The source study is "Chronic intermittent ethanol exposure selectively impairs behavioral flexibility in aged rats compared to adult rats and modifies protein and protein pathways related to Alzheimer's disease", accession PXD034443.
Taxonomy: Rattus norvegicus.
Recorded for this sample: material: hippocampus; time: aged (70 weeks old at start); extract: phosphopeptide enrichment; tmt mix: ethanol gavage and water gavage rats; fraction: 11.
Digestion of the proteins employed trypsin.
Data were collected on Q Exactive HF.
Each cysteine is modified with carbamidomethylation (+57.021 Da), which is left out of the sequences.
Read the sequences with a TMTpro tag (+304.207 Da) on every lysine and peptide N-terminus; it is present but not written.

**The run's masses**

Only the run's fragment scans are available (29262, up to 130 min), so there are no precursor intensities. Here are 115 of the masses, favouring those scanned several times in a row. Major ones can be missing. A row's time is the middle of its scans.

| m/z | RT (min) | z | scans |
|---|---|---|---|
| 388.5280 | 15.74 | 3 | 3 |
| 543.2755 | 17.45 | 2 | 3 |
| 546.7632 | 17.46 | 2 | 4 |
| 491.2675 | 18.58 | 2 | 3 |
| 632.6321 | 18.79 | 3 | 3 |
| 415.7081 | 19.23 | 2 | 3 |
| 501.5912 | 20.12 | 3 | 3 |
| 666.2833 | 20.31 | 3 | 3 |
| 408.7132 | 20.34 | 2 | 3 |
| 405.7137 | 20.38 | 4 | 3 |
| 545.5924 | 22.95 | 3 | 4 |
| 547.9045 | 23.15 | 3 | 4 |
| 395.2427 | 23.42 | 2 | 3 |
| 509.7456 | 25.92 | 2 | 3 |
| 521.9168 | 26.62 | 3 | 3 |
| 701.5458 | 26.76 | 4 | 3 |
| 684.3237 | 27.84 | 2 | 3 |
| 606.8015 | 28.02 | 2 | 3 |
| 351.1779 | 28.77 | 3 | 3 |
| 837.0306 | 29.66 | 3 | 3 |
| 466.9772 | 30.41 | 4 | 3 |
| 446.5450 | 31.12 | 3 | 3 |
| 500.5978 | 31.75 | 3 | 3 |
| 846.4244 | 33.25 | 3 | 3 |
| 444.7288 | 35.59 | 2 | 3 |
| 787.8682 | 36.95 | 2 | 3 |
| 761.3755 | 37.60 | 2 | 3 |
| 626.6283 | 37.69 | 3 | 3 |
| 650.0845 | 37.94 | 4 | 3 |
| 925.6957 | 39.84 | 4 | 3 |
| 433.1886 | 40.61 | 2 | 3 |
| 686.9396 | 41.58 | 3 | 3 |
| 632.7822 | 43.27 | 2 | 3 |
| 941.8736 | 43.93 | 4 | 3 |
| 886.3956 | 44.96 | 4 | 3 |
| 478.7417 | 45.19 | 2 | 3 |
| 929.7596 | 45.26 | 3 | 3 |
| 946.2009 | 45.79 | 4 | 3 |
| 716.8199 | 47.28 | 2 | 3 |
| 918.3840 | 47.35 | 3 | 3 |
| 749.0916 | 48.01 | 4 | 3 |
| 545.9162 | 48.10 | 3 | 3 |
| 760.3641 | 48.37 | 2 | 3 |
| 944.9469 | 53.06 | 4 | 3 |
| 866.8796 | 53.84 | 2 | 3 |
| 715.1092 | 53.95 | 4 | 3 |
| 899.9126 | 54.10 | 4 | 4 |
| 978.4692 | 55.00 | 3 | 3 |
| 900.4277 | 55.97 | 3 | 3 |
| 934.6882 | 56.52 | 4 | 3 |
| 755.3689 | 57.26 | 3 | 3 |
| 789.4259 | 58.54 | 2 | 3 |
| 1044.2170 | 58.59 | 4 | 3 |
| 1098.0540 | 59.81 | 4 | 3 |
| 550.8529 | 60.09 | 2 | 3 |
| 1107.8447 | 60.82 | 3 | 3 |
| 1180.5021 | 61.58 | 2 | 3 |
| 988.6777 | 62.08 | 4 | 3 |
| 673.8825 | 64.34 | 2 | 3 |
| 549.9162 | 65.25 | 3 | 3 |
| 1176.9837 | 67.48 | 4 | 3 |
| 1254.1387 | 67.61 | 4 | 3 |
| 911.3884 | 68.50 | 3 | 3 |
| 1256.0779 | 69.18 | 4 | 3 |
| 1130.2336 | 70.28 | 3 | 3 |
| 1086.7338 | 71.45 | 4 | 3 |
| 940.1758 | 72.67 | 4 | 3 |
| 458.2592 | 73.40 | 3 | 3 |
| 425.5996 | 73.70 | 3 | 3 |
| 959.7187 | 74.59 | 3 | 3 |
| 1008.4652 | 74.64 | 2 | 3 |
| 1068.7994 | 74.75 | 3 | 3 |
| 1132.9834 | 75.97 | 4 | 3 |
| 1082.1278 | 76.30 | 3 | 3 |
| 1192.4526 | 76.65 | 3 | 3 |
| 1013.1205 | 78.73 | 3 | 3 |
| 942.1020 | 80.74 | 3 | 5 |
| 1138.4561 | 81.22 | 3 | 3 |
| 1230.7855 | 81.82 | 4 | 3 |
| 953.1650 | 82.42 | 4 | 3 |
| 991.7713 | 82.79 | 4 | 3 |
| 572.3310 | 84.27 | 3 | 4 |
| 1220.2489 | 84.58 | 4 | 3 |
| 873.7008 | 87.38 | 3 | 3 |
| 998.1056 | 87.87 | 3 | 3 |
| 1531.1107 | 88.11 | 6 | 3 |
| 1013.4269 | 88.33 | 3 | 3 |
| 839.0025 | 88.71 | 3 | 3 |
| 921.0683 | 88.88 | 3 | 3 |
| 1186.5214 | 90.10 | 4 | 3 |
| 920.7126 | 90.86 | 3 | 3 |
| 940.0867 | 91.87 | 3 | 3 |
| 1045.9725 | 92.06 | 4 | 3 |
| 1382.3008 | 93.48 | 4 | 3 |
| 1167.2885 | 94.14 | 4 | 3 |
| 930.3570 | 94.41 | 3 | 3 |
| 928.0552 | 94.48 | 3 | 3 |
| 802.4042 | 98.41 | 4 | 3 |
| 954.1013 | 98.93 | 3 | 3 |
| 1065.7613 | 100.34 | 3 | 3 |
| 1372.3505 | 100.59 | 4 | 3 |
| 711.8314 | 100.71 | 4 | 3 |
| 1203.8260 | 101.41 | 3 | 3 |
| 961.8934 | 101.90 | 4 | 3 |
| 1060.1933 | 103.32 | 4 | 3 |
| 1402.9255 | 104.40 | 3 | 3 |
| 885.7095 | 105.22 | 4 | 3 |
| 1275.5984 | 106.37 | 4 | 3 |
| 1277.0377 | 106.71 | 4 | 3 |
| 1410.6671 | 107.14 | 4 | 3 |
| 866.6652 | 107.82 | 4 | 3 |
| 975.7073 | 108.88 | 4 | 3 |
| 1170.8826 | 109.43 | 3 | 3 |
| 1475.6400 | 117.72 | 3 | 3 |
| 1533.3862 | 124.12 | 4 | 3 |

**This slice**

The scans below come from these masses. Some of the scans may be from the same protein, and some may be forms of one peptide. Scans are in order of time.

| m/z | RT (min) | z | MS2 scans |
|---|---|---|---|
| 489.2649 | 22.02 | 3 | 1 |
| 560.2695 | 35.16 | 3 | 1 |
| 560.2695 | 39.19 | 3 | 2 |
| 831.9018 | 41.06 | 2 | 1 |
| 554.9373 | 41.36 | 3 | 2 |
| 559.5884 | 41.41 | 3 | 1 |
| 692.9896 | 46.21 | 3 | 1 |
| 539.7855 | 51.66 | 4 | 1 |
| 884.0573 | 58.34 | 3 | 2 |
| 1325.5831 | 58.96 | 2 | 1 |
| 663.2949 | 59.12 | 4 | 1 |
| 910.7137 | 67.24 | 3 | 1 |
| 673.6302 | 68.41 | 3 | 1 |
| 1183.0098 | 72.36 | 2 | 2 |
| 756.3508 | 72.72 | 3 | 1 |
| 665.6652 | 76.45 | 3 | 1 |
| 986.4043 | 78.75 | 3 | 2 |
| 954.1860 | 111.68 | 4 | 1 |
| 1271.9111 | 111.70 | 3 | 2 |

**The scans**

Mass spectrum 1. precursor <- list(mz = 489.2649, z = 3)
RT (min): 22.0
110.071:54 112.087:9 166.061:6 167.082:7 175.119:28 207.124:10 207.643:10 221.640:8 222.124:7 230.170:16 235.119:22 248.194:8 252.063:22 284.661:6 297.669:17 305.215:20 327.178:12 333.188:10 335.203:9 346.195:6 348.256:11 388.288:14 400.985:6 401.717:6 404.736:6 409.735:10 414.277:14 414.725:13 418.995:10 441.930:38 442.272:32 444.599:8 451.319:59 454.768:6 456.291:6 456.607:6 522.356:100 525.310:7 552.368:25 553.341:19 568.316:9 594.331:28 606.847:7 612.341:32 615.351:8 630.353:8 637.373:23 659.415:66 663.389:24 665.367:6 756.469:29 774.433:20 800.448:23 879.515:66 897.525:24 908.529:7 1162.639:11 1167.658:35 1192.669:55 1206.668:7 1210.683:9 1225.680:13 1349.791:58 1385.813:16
ID: HTS[+79.9663]PHAK
Estimated confidence: toss-up, 55%
Other contenders: HT[+79.9663]SPHAK, toss-up, 45%
The peaks do not settle the modification site.
Source protein: LRR binding FLII interacting protein 1 (Lrrfip1, A0ABK0M8G1)
Fragment ions (best match):
522.356 y2
659.415 y3
451.319 y1
110.071 imm(H)
442.272 b1
612.341 b3-H3PO4
756.469 y4
305.215 whole tag
414.277 a1
221.640 b1(2+)
525.310 b2-H2O
456.607 parent-H3PO4(3+)

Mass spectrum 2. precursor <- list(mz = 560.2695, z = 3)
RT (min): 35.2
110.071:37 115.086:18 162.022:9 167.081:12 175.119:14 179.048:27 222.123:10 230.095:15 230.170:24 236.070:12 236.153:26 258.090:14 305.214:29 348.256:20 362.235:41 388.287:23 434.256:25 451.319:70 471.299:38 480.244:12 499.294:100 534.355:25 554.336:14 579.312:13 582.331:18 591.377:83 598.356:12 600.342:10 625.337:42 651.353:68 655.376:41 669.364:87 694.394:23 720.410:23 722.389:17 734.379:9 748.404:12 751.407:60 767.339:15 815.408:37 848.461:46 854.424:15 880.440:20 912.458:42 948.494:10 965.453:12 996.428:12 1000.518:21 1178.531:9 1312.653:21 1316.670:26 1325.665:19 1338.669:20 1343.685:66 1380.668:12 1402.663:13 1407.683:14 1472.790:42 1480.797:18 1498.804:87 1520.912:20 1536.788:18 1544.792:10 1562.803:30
ID: GHTS[+79.9663]PCGM[+15.9949]K
Estimated confidence: near certain, 98%
Source protein: Sodium-driven chloride bicarbonate exchanger (Slc4a10, Q80ZA5)
Fragment ions:
499.294 b2
669.364 b4-H3PO4
591.377 y3-CH4SO
451.319 y1
751.407 y4-CH4SO
848.461 y5-CH4SO
912.458 y5
655.376 y3
362.235 b1
471.299 a2
815.408 y4
110.071 imm(H)
305.214 whole tag
534.355 y2-CH4SO
582.331 b3-H2O
767.339 b4
598.356 y2
600.342 b3

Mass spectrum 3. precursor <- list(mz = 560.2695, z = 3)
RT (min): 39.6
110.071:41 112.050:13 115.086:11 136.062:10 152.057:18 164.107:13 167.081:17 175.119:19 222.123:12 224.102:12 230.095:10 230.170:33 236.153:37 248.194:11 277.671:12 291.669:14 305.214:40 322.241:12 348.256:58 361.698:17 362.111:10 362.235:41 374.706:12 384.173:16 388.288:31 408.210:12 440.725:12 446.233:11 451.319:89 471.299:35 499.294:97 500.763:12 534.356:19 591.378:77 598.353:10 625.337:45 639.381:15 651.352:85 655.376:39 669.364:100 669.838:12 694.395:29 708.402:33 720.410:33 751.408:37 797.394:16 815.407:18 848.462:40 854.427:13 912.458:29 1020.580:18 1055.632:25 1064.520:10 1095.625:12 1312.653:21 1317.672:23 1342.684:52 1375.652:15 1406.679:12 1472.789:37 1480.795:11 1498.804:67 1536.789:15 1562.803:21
The same precursor as scan 2, but 4 min later. A modification may sit on another residue here, which would move the fragments between the two sites. Recurring here: scan 2's b1, b2, y1, y2, y3, y4 and y5.
ID: GHT[+79.9663]SPCGM[+15.9949]K
Estimated confidence: likely, 75%
Other contenders: GHTS[+79.9663]PCGM[+15.9949]K, long shot, 20%
The peaks do not settle the modification site.
Source protein: Sodium-driven chloride bicarbonate exchanger (Slc4a10, Q80ZA5)
Fragment ions (best match):
669.364 b4-H3PO4
499.294 b2
451.319 y1
591.378 y3-CH4SO
110.071 imm(H)
362.235 b1
848.462 y5-CH4SO
305.214 whole tag
655.376 y3
751.408 y4-CH4SO
471.299 a2
912.458 y5
534.356 y2-CH4SO
815.407 y4
797.394 y4-H2O
384.173 b4(2+)
291.669 b3-H3PO4(2+)
408.210 y4(2+)
598.353 y2

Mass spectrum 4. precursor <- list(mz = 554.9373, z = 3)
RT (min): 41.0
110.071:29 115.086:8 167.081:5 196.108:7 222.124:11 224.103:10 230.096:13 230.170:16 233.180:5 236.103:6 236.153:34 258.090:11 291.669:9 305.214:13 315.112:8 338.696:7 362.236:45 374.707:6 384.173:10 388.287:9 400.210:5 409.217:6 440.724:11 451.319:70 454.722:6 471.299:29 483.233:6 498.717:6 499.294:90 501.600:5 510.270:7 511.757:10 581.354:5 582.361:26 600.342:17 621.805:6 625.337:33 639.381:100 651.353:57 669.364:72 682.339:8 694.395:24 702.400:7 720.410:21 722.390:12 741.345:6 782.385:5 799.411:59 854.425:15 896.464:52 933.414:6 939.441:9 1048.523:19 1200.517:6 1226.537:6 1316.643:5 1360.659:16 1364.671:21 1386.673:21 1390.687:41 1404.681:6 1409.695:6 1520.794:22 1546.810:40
Against scan 2, this peptide measures about 16.00 Da lighter. Recurring here: scan 2's b1, b2, b3 and y1. Moved by the same mass: that scan's y2 to 582.361, y3 to 639.381, y4 to 799.411, y5 to 896.464.
ID: GHTS[+79.9663]PCGMK
Estimated confidence: very likely, 95%
Source protein: Sodium-driven chloride bicarbonate exchanger (Slc4a10, Q80ZA5)
Fragment ions:
639.381 y3
499.294 b2
669.364 b4-H3PO4
451.319 y1
799.411 y4
896.464 y5
362.236 b1
110.071 imm(H)
471.299 a2
582.361 y2
600.342 b3
230.096 internal-PC-CO
305.214 whole tag
258.090 internal-PC
384.173 b4(2+)
291.669 b3-H2O(2+)
315.112 internal-PCG
400.210 y4(2+)
782.385 y4-NH3

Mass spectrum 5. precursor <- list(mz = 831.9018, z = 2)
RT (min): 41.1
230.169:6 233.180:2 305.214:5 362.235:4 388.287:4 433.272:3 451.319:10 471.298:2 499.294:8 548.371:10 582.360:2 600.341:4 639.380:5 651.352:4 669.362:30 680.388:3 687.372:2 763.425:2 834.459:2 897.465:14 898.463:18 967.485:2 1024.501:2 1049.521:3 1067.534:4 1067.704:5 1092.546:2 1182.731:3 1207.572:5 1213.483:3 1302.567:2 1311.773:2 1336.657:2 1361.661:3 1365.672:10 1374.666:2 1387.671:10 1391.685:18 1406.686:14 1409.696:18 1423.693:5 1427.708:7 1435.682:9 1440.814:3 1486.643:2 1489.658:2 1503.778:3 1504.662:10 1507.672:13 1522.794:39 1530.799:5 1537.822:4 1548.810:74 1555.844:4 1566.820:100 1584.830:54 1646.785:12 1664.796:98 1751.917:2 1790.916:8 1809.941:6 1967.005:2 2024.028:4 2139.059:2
The same neutral mass as scan 4, in a different charge state and at about the same time. Recurring here: that scan's b1, b2, b3, y1, y2 and y3.
ID: GHTS[+79.9663]PCGMK
Estimated confidence: very likely, 90%
Source protein: Sodium-driven chloride bicarbonate exchanger (Slc4a10, Q80ZA5)
Fragment ions:
669.362 b4-H3PO4
451.319 y1
499.294 b2
639.380 y3
305.214 whole tag
600.341 b3
362.235 b1
471.298 a2
582.360 y2

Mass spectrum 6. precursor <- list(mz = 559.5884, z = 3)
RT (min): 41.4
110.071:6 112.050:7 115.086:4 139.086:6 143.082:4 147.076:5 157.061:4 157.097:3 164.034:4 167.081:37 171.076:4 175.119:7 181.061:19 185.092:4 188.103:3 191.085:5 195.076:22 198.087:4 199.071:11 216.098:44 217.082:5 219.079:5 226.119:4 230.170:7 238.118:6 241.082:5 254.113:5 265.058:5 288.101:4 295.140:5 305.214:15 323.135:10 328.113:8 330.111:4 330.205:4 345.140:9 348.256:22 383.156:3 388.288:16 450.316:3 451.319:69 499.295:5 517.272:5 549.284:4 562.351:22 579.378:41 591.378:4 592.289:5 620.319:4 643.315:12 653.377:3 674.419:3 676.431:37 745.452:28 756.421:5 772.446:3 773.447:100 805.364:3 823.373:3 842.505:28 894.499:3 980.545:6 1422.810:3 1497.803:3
ID: DGDSGSLGS[+79.9663]PSASR
Estimated confidence: very likely, 85%
Other contenders: something unlisted, long shot, 15%
Source protein: Sphingomyelin phosphodiesterase 3 (Smpd3, O35049)
Fragment ions:
305.214 whole tag
643.315 y7-H3PO4
175.119 y1
592.289 b3
517.272 y5
823.373 b6
805.364 b6-H2O

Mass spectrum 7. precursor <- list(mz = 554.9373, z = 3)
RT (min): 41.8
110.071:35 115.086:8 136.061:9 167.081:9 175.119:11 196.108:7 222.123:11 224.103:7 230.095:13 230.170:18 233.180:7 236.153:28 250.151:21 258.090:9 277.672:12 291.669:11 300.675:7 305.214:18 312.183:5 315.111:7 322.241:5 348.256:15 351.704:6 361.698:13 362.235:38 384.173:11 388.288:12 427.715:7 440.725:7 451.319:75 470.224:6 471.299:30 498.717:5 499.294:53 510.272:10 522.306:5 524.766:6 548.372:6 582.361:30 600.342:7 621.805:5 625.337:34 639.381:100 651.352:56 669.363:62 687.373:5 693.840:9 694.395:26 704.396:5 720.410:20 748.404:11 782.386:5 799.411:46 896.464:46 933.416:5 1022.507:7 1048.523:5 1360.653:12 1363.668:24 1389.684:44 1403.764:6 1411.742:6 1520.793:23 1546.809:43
Same precursor as scan 4. Shared peaks include that scan's b2, b3, b4(2+), y1, y2, y3, y4 and y5.
ID: GHTS[+79.9663]PCGMK
Estimated confidence: near certain, 98%
Source protein: Sodium-driven chloride bicarbonate exchanger (Slc4a10, Q80ZA5)
Fragment ions:
639.381 y3
451.319 y1
669.363 b4-H3PO4
499.294 b2
896.464 y5
799.411 y4
362.235 b1
110.071 imm(H)
582.361 y2
471.299 a2
250.151 b2(2+)
305.214 whole tag
230.095 internal-PC-CO
384.173 b4(2+)
291.669 b3-H2O(2+)
258.090 internal-PC
600.342 b3
300.675 b3(2+)
315.111 internal-PCG
782.386 y4-NH3

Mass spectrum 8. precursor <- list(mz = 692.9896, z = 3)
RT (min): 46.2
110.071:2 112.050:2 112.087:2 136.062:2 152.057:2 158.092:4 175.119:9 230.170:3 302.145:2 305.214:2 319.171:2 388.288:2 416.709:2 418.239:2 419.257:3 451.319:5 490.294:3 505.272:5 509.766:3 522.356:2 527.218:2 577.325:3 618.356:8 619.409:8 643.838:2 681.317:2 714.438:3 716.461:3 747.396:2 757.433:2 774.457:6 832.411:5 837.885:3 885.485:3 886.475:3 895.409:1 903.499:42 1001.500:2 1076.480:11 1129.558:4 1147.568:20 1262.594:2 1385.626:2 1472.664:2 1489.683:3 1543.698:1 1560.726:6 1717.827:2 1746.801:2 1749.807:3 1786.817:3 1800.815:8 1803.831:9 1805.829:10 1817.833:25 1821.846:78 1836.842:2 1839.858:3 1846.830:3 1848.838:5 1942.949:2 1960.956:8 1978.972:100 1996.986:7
ID: NASAS[+79.9663]DEDERLSVGSR
Estimated confidence: very likely, 95%
Source protein: LRR binding FLII interacting protein 1 (Lrrfip1, A0ABK0M8G1)
Fragment ions:
903.499 y8
1147.568 y10
1076.480 b8-H3PO4
175.119 y1
618.356 y6
1560.726 y15-H3PO4
774.457 y7
505.272 y5
832.411 b6-H3PO4
158.092 y1-NH3
1129.558 y10-H2O
490.294 b2
885.485 y8-H2O
1489.683 y14-H3PO4
419.257 b1
577.325 b3
509.766 y9(2+)
886.475 y8-NH3
1262.594 y11
319.171 y3
757.433 y7-NH3
112.087 imm(R-NH3)
305.214 whole tag
1717.827 b14-H3PO4
418.239 y4
302.145 y3-NH3
681.317 b10-H3PO4(2+)
1001.500 y9-NH3

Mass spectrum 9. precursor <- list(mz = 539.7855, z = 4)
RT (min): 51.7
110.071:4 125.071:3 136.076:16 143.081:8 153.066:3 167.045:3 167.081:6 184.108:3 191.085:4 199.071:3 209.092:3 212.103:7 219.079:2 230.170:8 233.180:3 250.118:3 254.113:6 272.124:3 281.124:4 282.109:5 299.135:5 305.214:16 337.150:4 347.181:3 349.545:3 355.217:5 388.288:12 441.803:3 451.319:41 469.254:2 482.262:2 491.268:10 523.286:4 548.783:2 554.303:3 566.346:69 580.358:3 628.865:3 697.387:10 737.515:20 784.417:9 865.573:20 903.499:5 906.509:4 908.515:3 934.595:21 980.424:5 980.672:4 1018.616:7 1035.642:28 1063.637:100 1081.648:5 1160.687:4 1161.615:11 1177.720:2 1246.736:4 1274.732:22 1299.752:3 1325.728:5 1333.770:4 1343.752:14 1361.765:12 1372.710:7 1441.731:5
ID: KQS[+79.9663]EPNSMDK
Estimated confidence: near certain, 99%
Source protein: Sodium-driven chloride bicarbonate exchanger (Slc4a10, Q80ZA5)
Fragment ions:
1063.637 b4-H3PO4
566.346 y2
451.319 y1
1274.732 b6-H3PO4
934.595 b3-H3PO4
865.573 b2
737.515 b1
305.214 whole tag
1361.765 b7-H3PO4
1161.615 b4
697.387 y3
784.417 y4
1372.710 b6
212.103 internal-PN
1441.731 b7-H2O
299.135 internal-PNS
191.085 internal-SM-CO
1160.687 b5-H3PO4
281.124 internal-PNS-H2O
184.108 internal-PN-CO
219.079 internal-SM

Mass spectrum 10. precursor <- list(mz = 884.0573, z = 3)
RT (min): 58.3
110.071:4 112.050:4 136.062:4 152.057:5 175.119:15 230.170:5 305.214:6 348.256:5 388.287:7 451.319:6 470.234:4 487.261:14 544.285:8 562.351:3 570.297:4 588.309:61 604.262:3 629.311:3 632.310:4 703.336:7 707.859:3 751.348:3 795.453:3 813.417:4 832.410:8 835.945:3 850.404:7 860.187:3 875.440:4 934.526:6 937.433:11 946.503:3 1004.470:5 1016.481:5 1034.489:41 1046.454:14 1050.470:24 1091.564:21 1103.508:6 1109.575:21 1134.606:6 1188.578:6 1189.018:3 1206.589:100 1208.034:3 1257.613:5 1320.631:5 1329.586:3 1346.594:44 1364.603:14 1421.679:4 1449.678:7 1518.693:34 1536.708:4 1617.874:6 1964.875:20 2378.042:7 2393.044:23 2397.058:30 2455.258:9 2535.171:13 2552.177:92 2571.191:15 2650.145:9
ID: ERDSGLEDGGES[+79.9663]PSFDTPSQR
Estimated confidence: near certain, 99%
Source protein: Sodium-driven chloride bicarbonate exchanger (Slc4a10, Q80ZA5)
Fragment ions:
1206.589 b8
588.309 y5
1346.594 y13-H3PO4
1034.489 y9
1518.693 b12-H3PO4
1091.564 b7
1964.875 b16-H3PO4
175.119 y1
487.261 y4
937.433 y8
2650.145 parent
832.410 b5-NH3
703.336 y6
1449.678 b11
850.404 y7
1103.508 y10-H3PO4
305.214 whole tag
1188.578 b8-H2O
1320.631 b10
1016.481 y9-H2O
1421.679 a11
470.234 y4-NH3
570.297 y5-H2O
632.310 b9(2+)

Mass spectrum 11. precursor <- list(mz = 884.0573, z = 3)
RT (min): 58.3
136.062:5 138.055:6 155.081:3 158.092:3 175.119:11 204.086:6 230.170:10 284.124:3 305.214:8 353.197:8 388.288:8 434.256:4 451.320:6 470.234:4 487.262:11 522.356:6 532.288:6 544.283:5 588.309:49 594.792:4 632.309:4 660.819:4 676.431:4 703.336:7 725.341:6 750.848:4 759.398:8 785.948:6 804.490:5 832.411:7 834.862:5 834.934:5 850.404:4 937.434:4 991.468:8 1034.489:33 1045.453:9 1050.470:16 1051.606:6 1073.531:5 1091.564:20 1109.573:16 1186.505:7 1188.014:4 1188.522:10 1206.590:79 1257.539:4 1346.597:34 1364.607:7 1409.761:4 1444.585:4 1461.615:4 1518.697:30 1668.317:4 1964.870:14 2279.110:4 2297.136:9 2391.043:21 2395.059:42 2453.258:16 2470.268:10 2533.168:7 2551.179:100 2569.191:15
The same precursor as scan 10 and at about the same time. The peaks in common include that scan's b9(2+), y1, y4, y5, y6, y7, y8 and y9.
ID: ERDSGLEDGGES[+79.9663]PSFDTPSQR
Estimated confidence: near certain, 99%
Source protein: Sodium-driven chloride bicarbonate exchanger (Slc4a10, Q80ZA5)
Fragment ions:
1206.590 b8
588.309 y5
1346.597 y13-H3PO4
1034.489 y9
1518.697 b12-H3PO4
1091.564 b7
1964.870 b16-H3PO4
175.119 y1
487.262 y4
305.214 whole tag
353.197 b3(2+)
703.336 y6
832.411 b5-NH3
725.341 b11(2+)
434.256 b1
470.234 y4-NH3
850.404 y7
594.792 b8-H2O(2+)
660.819 b10(2+)
632.309 b9(2+)
937.434 y8
1461.615 y14-H3PO4
158.092 y1-NH3

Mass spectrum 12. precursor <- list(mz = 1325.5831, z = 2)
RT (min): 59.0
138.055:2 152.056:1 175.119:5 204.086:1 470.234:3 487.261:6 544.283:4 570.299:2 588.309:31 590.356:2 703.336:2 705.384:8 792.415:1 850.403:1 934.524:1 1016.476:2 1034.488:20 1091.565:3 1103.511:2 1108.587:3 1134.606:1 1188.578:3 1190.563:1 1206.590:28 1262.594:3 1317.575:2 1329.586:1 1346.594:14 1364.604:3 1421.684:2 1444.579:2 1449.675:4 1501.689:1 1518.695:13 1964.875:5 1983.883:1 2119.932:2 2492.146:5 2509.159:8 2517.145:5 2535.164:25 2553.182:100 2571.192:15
Same neutral mass as scan 10, at another charge. The peaks in common include scan 10's b8, b11, y1, y4, y5, y6, y7 and y9.
ID: ERDSGLEDGGES[+79.9663]PSFDTPSQR
Estimated confidence: near certain, 98%
Source protein: Sodium-driven chloride bicarbonate exchanger (Slc4a10, Q80ZA5)
Fragment ions:
588.309 y5
1206.590 b8
1034.488 y9
1346.594 y13-H3PO4
1518.695 b12-H3PO4
705.384 b3
487.261 y4
1964.875 b16-H3PO4
175.119 y1
1449.675 b11
1091.565 b7
1188.578 b8-H2O
470.234 y4-NH3
1444.579 y13
1016.476 y9-H2O
703.336 y6
1103.511 y10-H3PO4
590.356 b2
570.299 y5-H2O
1421.684 a11
850.403 y7
792.415 b4

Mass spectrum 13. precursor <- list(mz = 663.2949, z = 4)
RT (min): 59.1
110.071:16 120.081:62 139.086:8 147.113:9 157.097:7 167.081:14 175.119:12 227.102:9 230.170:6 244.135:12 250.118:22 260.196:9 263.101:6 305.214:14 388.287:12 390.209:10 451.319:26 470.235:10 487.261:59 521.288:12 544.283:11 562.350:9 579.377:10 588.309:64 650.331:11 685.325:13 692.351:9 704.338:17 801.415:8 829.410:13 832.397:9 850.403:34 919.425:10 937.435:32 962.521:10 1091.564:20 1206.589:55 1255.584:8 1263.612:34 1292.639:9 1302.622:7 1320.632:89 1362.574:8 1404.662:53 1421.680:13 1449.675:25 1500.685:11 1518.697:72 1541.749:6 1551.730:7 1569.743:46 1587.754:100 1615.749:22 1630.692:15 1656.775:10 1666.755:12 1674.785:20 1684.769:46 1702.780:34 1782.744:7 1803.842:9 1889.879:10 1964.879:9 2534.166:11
Same neutral mass as scan 10, in a different charge state. The peaks in common include scan 10's b8, b10, b11, y1, y4, y5, y7 and y8.
ID: ERDSGLEDGGES[+79.9663]PSFDTPSQR
Estimated confidence: very likely, 95%
Source protein: Sodium-driven chloride bicarbonate exchanger (Slc4a10, Q80ZA5)
Fragment ions:
1320.632 b10
1518.697 b12-H3PO4
588.309 y5
120.081 imm(F)
487.261 y4
1206.589 b8
1702.780 b14-H3PO4
1263.612 b9
850.403 y7
937.435 y8
1449.675 b11
1615.749 b13-H3PO4
1091.564 b7
305.214 whole tag
1421.680 a11
685.325 y6-H2O
244.135 y4(2+)
175.119 y1
962.521 b6
919.425 y8-H2O
390.209 y3
470.235 y4-NH3
1964.879 b16-H3PO4
1292.639 a10
1302.622 b10-H2O
1782.744 b14-H2O
263.101 internal-FD

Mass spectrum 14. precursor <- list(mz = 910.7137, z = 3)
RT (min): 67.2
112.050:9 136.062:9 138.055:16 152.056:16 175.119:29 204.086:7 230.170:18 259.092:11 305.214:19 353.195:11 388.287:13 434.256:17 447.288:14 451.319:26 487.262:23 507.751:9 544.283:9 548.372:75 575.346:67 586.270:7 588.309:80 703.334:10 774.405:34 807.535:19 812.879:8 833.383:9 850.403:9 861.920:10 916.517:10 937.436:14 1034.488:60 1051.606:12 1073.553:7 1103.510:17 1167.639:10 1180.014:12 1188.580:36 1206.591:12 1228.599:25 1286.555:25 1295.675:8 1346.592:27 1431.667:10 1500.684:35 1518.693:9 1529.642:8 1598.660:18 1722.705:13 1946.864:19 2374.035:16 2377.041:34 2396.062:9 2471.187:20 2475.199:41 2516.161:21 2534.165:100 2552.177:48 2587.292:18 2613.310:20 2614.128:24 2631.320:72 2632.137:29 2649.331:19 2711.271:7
Compared with scan 12, the neutral mass is about 79.97 Da heavier. Recurring here: that scan's y1, y4, y5, y6, y7 and y9. Shifted by that mass: scan 12's b8 to 1286.555, b11 to 1529.642.
ID: ERDS[+79.9663]GLEDGGES[+79.9663]PSFDTPSQR
Estimated confidence: near certain, 99%
Source protein: Sodium-driven chloride bicarbonate exchanger (Slc4a10, Q80ZA5)
Fragment ions:
588.309 y5
1034.488 y9
1188.580 b8-H3PO4
774.405 b4-H3PO4
175.119 y1
1346.592 y13-H3PO4
1286.555 b8
487.262 y4
305.214 whole tag
1598.660 b12-H3PO4
434.256 b1
1103.510 y10-H3PO4
937.436 y8
353.195 b3(2+)
703.334 y6
1431.667 b11-H3PO4
833.383 y7-NH3
850.403 y7
1529.642 b11
586.270 b7(2+)
1073.553 b7-H3PO4

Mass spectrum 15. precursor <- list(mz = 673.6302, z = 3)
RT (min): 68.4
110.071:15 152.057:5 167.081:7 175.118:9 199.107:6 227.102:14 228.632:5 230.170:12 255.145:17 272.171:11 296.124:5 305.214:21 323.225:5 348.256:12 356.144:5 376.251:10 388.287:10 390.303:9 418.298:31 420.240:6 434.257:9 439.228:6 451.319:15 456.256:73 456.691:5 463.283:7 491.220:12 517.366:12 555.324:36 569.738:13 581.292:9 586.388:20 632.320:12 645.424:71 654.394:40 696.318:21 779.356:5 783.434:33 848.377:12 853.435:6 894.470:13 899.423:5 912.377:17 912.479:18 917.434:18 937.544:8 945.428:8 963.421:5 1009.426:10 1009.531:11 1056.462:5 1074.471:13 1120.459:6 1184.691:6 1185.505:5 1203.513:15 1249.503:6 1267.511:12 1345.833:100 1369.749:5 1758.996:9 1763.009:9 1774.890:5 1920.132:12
ID: EM[+15.9949]DM[+15.9949]S[+79.9663]PEEVVPSPR
Estimated confidence: near certain, 99%
Source protein: E3 ubiquitin-protein ligase TRIM32 (Trim32, Q66H79)
Fragment ions:
456.256 y4
654.394 y6
555.324 y5
783.434 y7
696.318 b3
305.214 whole tag
912.479 y8
255.145 y2-NH3
912.377 b5-H3PO4
894.470 y8-H2O
632.320 b3-CH4SO
1267.511 b8-H3PO4
1009.531 y9
272.171 y2
1009.426 b6-H3PO4
434.257 b1
175.118 y1
581.292 b2
439.228 y4-NH3
228.632 y4(2+)
356.144 internal-PEE
779.356 b4-CH4SO

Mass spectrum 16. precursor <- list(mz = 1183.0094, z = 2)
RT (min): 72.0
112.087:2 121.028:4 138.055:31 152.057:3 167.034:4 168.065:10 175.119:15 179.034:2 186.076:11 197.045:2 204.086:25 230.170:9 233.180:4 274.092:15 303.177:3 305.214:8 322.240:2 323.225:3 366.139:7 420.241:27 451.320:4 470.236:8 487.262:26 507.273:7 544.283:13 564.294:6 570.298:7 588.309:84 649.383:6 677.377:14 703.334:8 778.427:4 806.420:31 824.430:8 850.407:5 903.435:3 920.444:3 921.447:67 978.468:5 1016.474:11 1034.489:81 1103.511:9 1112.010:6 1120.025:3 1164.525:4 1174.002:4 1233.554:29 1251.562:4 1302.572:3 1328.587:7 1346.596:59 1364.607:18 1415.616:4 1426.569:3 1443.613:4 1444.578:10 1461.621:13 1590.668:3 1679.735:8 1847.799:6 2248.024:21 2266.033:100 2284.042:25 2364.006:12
Compared with scan 10, the neutral mass is about 285.15 Da lighter. Shared peaks include scan 10's y1, y4, y5, y6, y7 and y9. Moved by the same mass: scan 10's b7 to 806.420 (b5 here), b8 to 921.447 (b6 here), b11 to 1164.525 (b9 here).
ID: DSGLEDGGES[+79.9663]PSFDTPSQR
Estimated confidence: very likely, 90%
Other contenders: DSGLEDGGESPS[+79.9663]FDTPSQR, long shot, 5%
The peaks do not settle the modification site.
Source protein: Sodium-driven chloride bicarbonate exchanger (Slc4a10, Q80ZA5)
Fragment ions (best match):
588.309 y5
1034.489 y9
921.447 b6
1346.596 y13-H3PO4
806.420 b5
1233.554 b10-H3PO4
420.241 b1
487.262 y4
175.119 y1
677.377 b4
1461.621 y14-H3PO4
1016.474 y9-H2O
1444.578 y13
1103.511 y10-H3PO4
1679.735 b14-H3PO4
703.334 y6
305.214 whole tag
470.236 y4-NH3
507.273 b2
570.298 y5-H2O
1847.799 y18-H3PO4
564.294 b3
649.383 a4
978.468 b7
850.407 y7
1164.525 b9
778.427 a5
1174.002 parent-H2O(2+)
903.435 b6-H2O
303.177 y2
1590.668 y15-H3PO4
1426.569 y13-H2O
112.087 imm(R-NH3)

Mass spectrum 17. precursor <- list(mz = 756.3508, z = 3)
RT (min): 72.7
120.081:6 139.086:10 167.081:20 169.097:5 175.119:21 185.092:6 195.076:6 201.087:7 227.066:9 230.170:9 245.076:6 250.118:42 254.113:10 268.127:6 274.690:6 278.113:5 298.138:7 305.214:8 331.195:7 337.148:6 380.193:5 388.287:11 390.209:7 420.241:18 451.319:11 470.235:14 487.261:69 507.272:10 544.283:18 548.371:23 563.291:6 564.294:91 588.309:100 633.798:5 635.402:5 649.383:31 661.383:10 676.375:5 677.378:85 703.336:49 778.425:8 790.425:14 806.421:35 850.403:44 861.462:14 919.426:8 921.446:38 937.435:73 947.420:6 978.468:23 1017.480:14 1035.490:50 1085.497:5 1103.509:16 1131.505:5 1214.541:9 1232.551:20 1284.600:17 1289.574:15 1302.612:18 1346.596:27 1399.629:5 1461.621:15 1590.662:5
Against scan 16, the neutral mass is about 97.97 Da lighter. Recurring here: that scan's b5, b6, b7, y1, y4, y5, y6 and y7. Moved by the same mass: scan 16's y13 to 1346.596.
ID: DSGLEDGGES[-18.0106]PSFDTPSQR
Estimated confidence: likely, 70%
Other contenders: DSGLEDGGESPS[-18.0106]FDTPSQR, long shot, 20%
The peaks do not settle the modification site.
Source protein: Sodium-driven chloride bicarbonate exchanger (Slc4a10, Q80ZA5)
Fragment ions (best match):
588.309 y5
564.294 b3
677.378 b4
937.435 y8
487.261 y4
1035.490 b8
703.336 y6
850.403 y7
921.446 b6
806.421 b5
649.383 a4
1346.596 y13
978.468 b7
175.119 y1
167.081 internal-S[-18.0106]P
1232.551 y11
420.241 b1
1103.509 y10
1289.574 y12
1461.621 y14
470.235 y4-NH3
1017.480 b8-H2O
507.272 b2
139.086 internal-S[-18.0106]P-CO
254.113 internal-S[-18.0106]PS
1214.541 y11-H2O
227.066 internal-ED-H2O
305.214 whole tag
778.425 a5
919.426 y8-H2O
390.209 y3
245.076 internal-ED
120.081 imm(F)
185.092 internal-PS
1590.662 y15
1085.497 y10-H2O
1399.629 b12-H2O

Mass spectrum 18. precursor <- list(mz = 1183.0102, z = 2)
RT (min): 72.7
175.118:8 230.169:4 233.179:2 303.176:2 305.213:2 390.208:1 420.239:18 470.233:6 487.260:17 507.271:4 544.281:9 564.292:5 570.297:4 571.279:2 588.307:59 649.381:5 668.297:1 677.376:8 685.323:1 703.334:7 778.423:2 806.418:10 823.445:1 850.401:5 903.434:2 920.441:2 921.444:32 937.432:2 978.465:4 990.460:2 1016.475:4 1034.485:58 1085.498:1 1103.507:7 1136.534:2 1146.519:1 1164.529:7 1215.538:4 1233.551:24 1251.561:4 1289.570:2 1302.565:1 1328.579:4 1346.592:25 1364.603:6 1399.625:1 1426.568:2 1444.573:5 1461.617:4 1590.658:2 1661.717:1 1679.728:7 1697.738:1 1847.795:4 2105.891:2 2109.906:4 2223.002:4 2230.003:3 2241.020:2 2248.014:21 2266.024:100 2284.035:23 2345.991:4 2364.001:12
The same precursor as scan 16. Shared peaks include scan 16's y1, y2, y4, y5, y6, y7, y9 and y13.
ID: DSGLEDGGES[+79.9663]PSFDTPSQR
Estimated confidence: near certain, 98%
Source protein: Sodium-driven chloride bicarbonate exchanger (Slc4a10, Q80ZA5)
Fragment ions:
588.307 y5
1034.485 y9
921.444 b6
1346.592 y13-H3PO4
1233.551 b10-H3PO4
420.239 b1
487.260 y4
806.418 b5
677.376 b4
175.118 y1
1164.529 b9
703.334 y6
1679.728 b14-H3PO4
1103.507 y10-H3PO4
470.233 y4-NH3
564.292 b3
850.401 y7
1444.573 y13
649.381 a4
507.271 b2
1461.617 y14-H3PO4
1016.475 y9-H2O
1847.795 y18-H3PO4
978.465 b7
570.297 y5-H2O
903.434 b6-H2O
305.213 whole tag
571.279 y5-NH3
1289.570 y12-H3PO4
1590.658 y15-H3PO4
778.423 a5
1136.534 a9
937.432 y8
303.176 y2
1426.568 y13-H2O
390.208 y3
1146.519 b9-H2O
685.323 y6-H2O

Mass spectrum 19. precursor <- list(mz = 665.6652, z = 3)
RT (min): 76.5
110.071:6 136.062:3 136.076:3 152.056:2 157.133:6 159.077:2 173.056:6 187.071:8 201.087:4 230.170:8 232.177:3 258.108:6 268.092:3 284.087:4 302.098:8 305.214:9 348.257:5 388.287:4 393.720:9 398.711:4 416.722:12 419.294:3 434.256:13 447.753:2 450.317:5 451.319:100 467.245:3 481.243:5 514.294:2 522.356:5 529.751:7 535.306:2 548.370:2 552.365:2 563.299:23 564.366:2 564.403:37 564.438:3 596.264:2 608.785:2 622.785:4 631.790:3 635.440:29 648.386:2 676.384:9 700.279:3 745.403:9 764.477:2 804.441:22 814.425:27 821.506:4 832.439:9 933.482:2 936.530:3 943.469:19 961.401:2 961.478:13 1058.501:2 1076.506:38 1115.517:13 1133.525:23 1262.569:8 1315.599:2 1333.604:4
ID: EELS[+79.9663]SEDGEAIK
Estimated confidence: likely, 70%
Other contenders: EELSS[+79.9663]EDGEAIK, long shot, 25%
The peaks do not settle the modification site.
Source protein: Ribosome quality control complex subunit NEMF (Nemf, A0A8I6A9M7)
Fragment ions (best match):
451.319 y1
1076.506 b7-H3PO4
564.403 y2
635.440 y3
1133.525 b8-H3PO4
563.299 b2
961.478 b6-H3PO4
434.256 b1
745.403 b4-H3PO4
305.214 whole tag
676.384 b3
832.439 b5-H3PO4
302.098 internal-EDG
187.071 internal-GE
1262.569 b9-H3PO4
173.056 internal-DG
258.108 internal-GEA
1333.604 b10-H3PO4
284.087 internal-EDG-H2O
201.087 internal-EA
821.506 y5
936.530 y6
764.477 y4
159.077 internal-GE-CO
648.386 a3
535.306 a2

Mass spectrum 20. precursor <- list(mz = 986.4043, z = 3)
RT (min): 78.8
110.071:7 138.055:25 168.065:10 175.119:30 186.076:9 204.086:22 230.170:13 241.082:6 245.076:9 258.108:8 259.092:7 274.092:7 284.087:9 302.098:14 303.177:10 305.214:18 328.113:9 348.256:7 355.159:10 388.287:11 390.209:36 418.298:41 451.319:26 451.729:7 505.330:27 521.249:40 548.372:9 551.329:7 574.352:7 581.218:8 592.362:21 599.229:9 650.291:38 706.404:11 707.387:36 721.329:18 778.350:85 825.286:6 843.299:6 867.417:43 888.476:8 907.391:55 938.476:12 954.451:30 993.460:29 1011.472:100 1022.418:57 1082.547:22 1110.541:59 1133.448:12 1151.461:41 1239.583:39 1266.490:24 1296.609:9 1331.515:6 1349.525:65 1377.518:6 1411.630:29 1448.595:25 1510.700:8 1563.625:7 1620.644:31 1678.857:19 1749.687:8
ID: LSSN[+0.9840]CS[+79.9663]GVEGDVTDEDEGAEMSQR
Estimated confidence: very likely, 90%
Source protein: Phosphoinositide phospholipase C (Plcl2, F1M324)
Fragment ions:
778.350 y7
1349.525 y12-H2O
1022.418 y9
907.391 y8
867.417 b5
418.298 b1
1151.461 y10
521.249 y4
650.291 y5
390.209 y3
707.387 b4
1620.644 y15-H2O
175.119 y1
993.460 b7-H3PO4
505.330 b2
1448.595 y13-H2O
1266.490 y11
592.362 b3
305.214 whole tag
721.329 y6
302.098 internal-EGD
1133.448 y10-H2O
303.177 y2
245.076 internal-DE
284.087 internal-EGD-H2O
1749.687 y16-H2O
258.108 internal-EGA
1563.625 y14-H2O
574.352 b3-H2O

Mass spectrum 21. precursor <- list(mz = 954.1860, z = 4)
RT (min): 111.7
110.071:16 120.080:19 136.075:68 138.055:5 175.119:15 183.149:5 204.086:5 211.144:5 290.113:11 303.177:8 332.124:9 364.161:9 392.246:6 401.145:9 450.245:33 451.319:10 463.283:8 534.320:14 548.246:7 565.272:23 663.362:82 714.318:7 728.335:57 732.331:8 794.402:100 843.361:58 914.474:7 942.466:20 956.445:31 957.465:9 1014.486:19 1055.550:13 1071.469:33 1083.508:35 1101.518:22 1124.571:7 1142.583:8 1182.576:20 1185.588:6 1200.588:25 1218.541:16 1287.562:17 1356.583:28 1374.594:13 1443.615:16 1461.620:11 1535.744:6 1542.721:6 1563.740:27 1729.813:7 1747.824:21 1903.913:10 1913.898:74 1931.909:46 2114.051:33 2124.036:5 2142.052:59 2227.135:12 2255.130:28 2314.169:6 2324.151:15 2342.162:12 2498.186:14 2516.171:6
ID: SAAEMYGSVPEHPSPSPLLSSS[+79.9663]FDLDYDFQR
Estimated confidence: very likely, 95%
Source protein: Heterogeneous nuclear ribonucleoprotein C, isoform CRA_a (Hnrnpc, A6KEG3)
Fragment ions:
794.402 b5
663.362 b4
1913.898 b16-H2O
136.075 imm(Y)
2142.052 b18
843.361 y6
728.335 y5
1931.909 b16
1083.508 b8-H2O
450.245 y3
2114.051 a18
1071.469 y8
956.445 y7
2255.130 b19
1563.740 b12
1200.588 b9
565.272 y4
1101.518 b8
1747.824 b14
1182.576 b9-H2O
1014.486 b7
120.080 imm(F)
1287.562 y10-H3PO4
1218.541 y9
110.071 imm(H)
175.119 y1
2324.151 b20-H2O
534.320 b3
1374.594 y11-H3PO4
2342.162 b20
2227.135 a19
1461.620 y12-H3PO4
1903.913 a16
364.161 internal-PEH
957.465 b6
463.283 b2
303.177 y2
548.246 y4-NH3
1729.813 b14-H2O
392.246 b1
2314.169 a20
1535.744 a12
2516.171 y22-H3PO4
183.149 internal-PL-CO
211.144 internal-PL
2124.036 b18-H2O

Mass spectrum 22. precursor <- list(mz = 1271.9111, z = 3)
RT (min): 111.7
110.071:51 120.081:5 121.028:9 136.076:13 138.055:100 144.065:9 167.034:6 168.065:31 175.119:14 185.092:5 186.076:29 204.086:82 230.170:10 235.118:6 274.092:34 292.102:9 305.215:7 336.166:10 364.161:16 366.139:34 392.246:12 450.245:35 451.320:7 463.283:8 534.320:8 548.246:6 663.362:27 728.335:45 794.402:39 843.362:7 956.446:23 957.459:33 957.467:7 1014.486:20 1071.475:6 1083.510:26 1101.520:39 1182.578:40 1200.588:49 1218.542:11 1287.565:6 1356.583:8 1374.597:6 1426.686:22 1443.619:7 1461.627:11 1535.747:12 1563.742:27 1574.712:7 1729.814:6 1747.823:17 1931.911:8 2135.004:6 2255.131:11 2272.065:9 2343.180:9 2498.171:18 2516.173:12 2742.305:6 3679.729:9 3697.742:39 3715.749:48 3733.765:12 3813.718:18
Same neutral mass as scan 21, in a different charge state and at about the same time. Recurring here: that scan's b19, y1, y3, y5, y6, y7, y8 and y9.
ID: SAAEMYGSVPEHPSPSPLLSSS[+79.9663]FDLDYDFQR
Estimated confidence: very likely, 85%
Other contenders: SAAEMYGSVPEHPSPSPLLSS[+79.9663]SFDLDYDFQR, long shot, 10%
The peaks do not settle the modification site.
Source protein: Heterogeneous nuclear ribonucleoprotein C, isoform CRA_a (Hnrnpc, A6KEG3)
Fragment ions (best match):
110.071 imm(H)
1200.588 b9
728.335 y5
1182.578 b9-H2O
794.402 b5
1101.520 b8
450.245 y3
957.459 b16-H2O(2+)
663.362 b4
1563.742 b12
1083.510 b8-H2O
956.446 y7
1426.686 b11
1014.486 b7
3813.718 parent
1747.823 b14
364.161 internal-PEH
175.119 y1
136.076 imm(Y)
2516.173 y22-H3PO4
1535.747 a12
392.246 b1
2255.131 b19
1218.542 y9
1461.627 y12-H3PO4
1931.911 b16
463.283 b2
534.320 b3
1574.712 y13-H3PO4
305.215 whole tag
957.467 b6
843.362 y6
1071.475 y8
235.118 internal-HP
1287.565 y10-H3PO4
1374.597 y11-H3PO4
548.246 y4-NH3
1729.814 b14-H2O
185.092 internal-PS
120.081 imm(F)

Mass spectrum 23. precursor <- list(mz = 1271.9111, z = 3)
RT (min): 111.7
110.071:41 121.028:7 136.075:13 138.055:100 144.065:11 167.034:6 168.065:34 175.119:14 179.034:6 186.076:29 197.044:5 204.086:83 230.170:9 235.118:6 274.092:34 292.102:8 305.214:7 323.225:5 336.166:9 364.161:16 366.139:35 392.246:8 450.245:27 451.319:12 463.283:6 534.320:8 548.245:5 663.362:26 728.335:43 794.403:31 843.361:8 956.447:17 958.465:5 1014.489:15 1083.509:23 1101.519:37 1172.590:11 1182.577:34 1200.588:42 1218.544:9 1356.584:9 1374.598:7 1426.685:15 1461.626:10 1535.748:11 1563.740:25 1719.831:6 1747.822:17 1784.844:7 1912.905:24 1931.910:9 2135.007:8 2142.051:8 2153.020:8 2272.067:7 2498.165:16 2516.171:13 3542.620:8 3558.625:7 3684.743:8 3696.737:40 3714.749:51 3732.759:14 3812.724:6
Same precursor as scan 22 and at about the same time. The peaks in common include scan 22's b14, b16, y1, y3, y5, y6, y7 and y9.
ID: SAAEMYGSVPEHPSPSPLLSSS[+79.9663]FDLDYDFQR
Estimated confidence: toss-up, 55%
Other contenders: SAAEMYGSVPEHPSPSPLLSS[+79.9663]SFDLDYDFQR, long shot, 35%; SAAEMYGSVPEHPSPSPLLS[+79.9663]SSFDLDYDFQR, long shot, 10%
The peaks do not settle the modification site.
Source protein: Heterogeneous nuclear ribonucleoprotein C, isoform CRA_a (Hnrnpc, A6KEG3)
Fragment ions (best match):
728.335 y5
1200.588 b9
110.071 imm(H)
1101.519 b8
1182.577 b9-H2O
794.403 b5
450.245 y3
663.362 b4
1563.740 b12
1083.509 b8-H2O
1747.822 b14
956.447 y7
364.161 internal-PEH
1014.489 b7
1426.685 b11
175.119 y1
2516.171 y22-H3PO4
136.075 imm(Y)
1172.590 a9
1535.748 a12
1461.626 y12-H3PO4
1218.544 y9
1931.910 b16
2153.020 y19-H3PO4
2142.051 b18
843.361 y6
534.320 b3
392.246 b1
305.214 whole tag
1784.844 y15-H3PO4
1374.598 y11-H3PO4
1719.831 a14
235.118 internal-HP
463.283 b2
548.245 y4-NH3

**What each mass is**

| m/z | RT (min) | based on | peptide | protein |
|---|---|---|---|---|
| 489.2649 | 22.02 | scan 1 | HTS[+79.9663]PHAK (site uncertain) | Lrrfip1 |
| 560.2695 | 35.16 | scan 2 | GHTS[+79.9663]PCGM[+15.9949]K | Slc4a10 |
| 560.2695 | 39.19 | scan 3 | GHT[+79.9663]SPCGM[+15.9949]K (site uncertain) | Slc4a10 |
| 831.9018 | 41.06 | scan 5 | GHTS[+79.9663]PCGMK | Slc4a10 |
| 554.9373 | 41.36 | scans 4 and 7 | GHTS[+79.9663]PCGMK | Slc4a10 |
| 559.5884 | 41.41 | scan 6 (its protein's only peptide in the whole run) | DGDSGSLGS[+79.9663]PSASR | Smpd3 (rests on one peptide) |
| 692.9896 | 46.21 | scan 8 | NASAS[+79.9663]DEDERLSVGSR | Lrrfip1 |
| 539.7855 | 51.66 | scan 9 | KQS[+79.9663]EPNSMDK | Slc4a10 |
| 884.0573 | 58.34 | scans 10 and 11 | ERDSGLEDGGES[+79.9663]PSFDTPSQR | Slc4a10 |
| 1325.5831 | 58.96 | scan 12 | ERDSGLEDGGES[+79.9663]PSFDTPSQR | Slc4a10 |
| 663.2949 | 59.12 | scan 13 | ERDSGLEDGGES[+79.9663]PSFDTPSQR | Slc4a10 |
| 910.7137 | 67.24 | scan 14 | ERDS[+79.9663]GLEDGGES[+79.9663]PSFDTPSQR | Slc4a10 |
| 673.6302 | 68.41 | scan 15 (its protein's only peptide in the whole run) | EM[+15.9949]DM[+15.9949]S[+79.9663]PEEVVPSPR | Trim32 (rests on one peptide) |
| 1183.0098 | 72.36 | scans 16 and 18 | DSGLEDGGES[+79.9663]PSFDTPSQR | Slc4a10 |
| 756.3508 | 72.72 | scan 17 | DSGLEDGGES[-18.0106]PSFDTPSQR (site uncertain) | Slc4a10 |
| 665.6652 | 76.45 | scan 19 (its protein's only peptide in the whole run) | EELS[+79.9663]SEDGEAIK (site uncertain) | Nemf (rests on one peptide) |
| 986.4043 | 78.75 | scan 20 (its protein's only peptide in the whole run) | LSSN[+0.9840]CS[+79.9663]GVEGDVTDEDEGAEMSQR | Plcl2 (rests on one peptide) |
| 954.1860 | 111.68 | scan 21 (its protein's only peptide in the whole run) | SAAEMYGSVPEHPSPSPLLSSS[+79.9663]FDLDYDFQR | Hnrnpc (rests on one peptide) |
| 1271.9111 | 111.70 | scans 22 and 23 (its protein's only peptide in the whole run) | SAAEMYGSVPEHPSPSPLLSSS[+79.9663]FDLDYDFQR (site uncertain) | Hnrnpc (rests on one peptide) |

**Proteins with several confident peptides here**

- Scans 1 and 8: 2 peptides of LRR binding FLII interacting protein 1 (Lrrfip1, A0ABK0M8G1). These scans cover residues 96-111 and 832-838 of its 1032 residues.
- Scans 2, 3, 4, 5, 7, 9, 10, 11, 12, 13, 14, 16, 17 and 18: 4 peptides of Sodium-driven chloride bicarbonate exchanger (Slc4a10, Q80ZA5). These scans cover residues 78-98, 245-254 and 293-301 of its 1117 residues.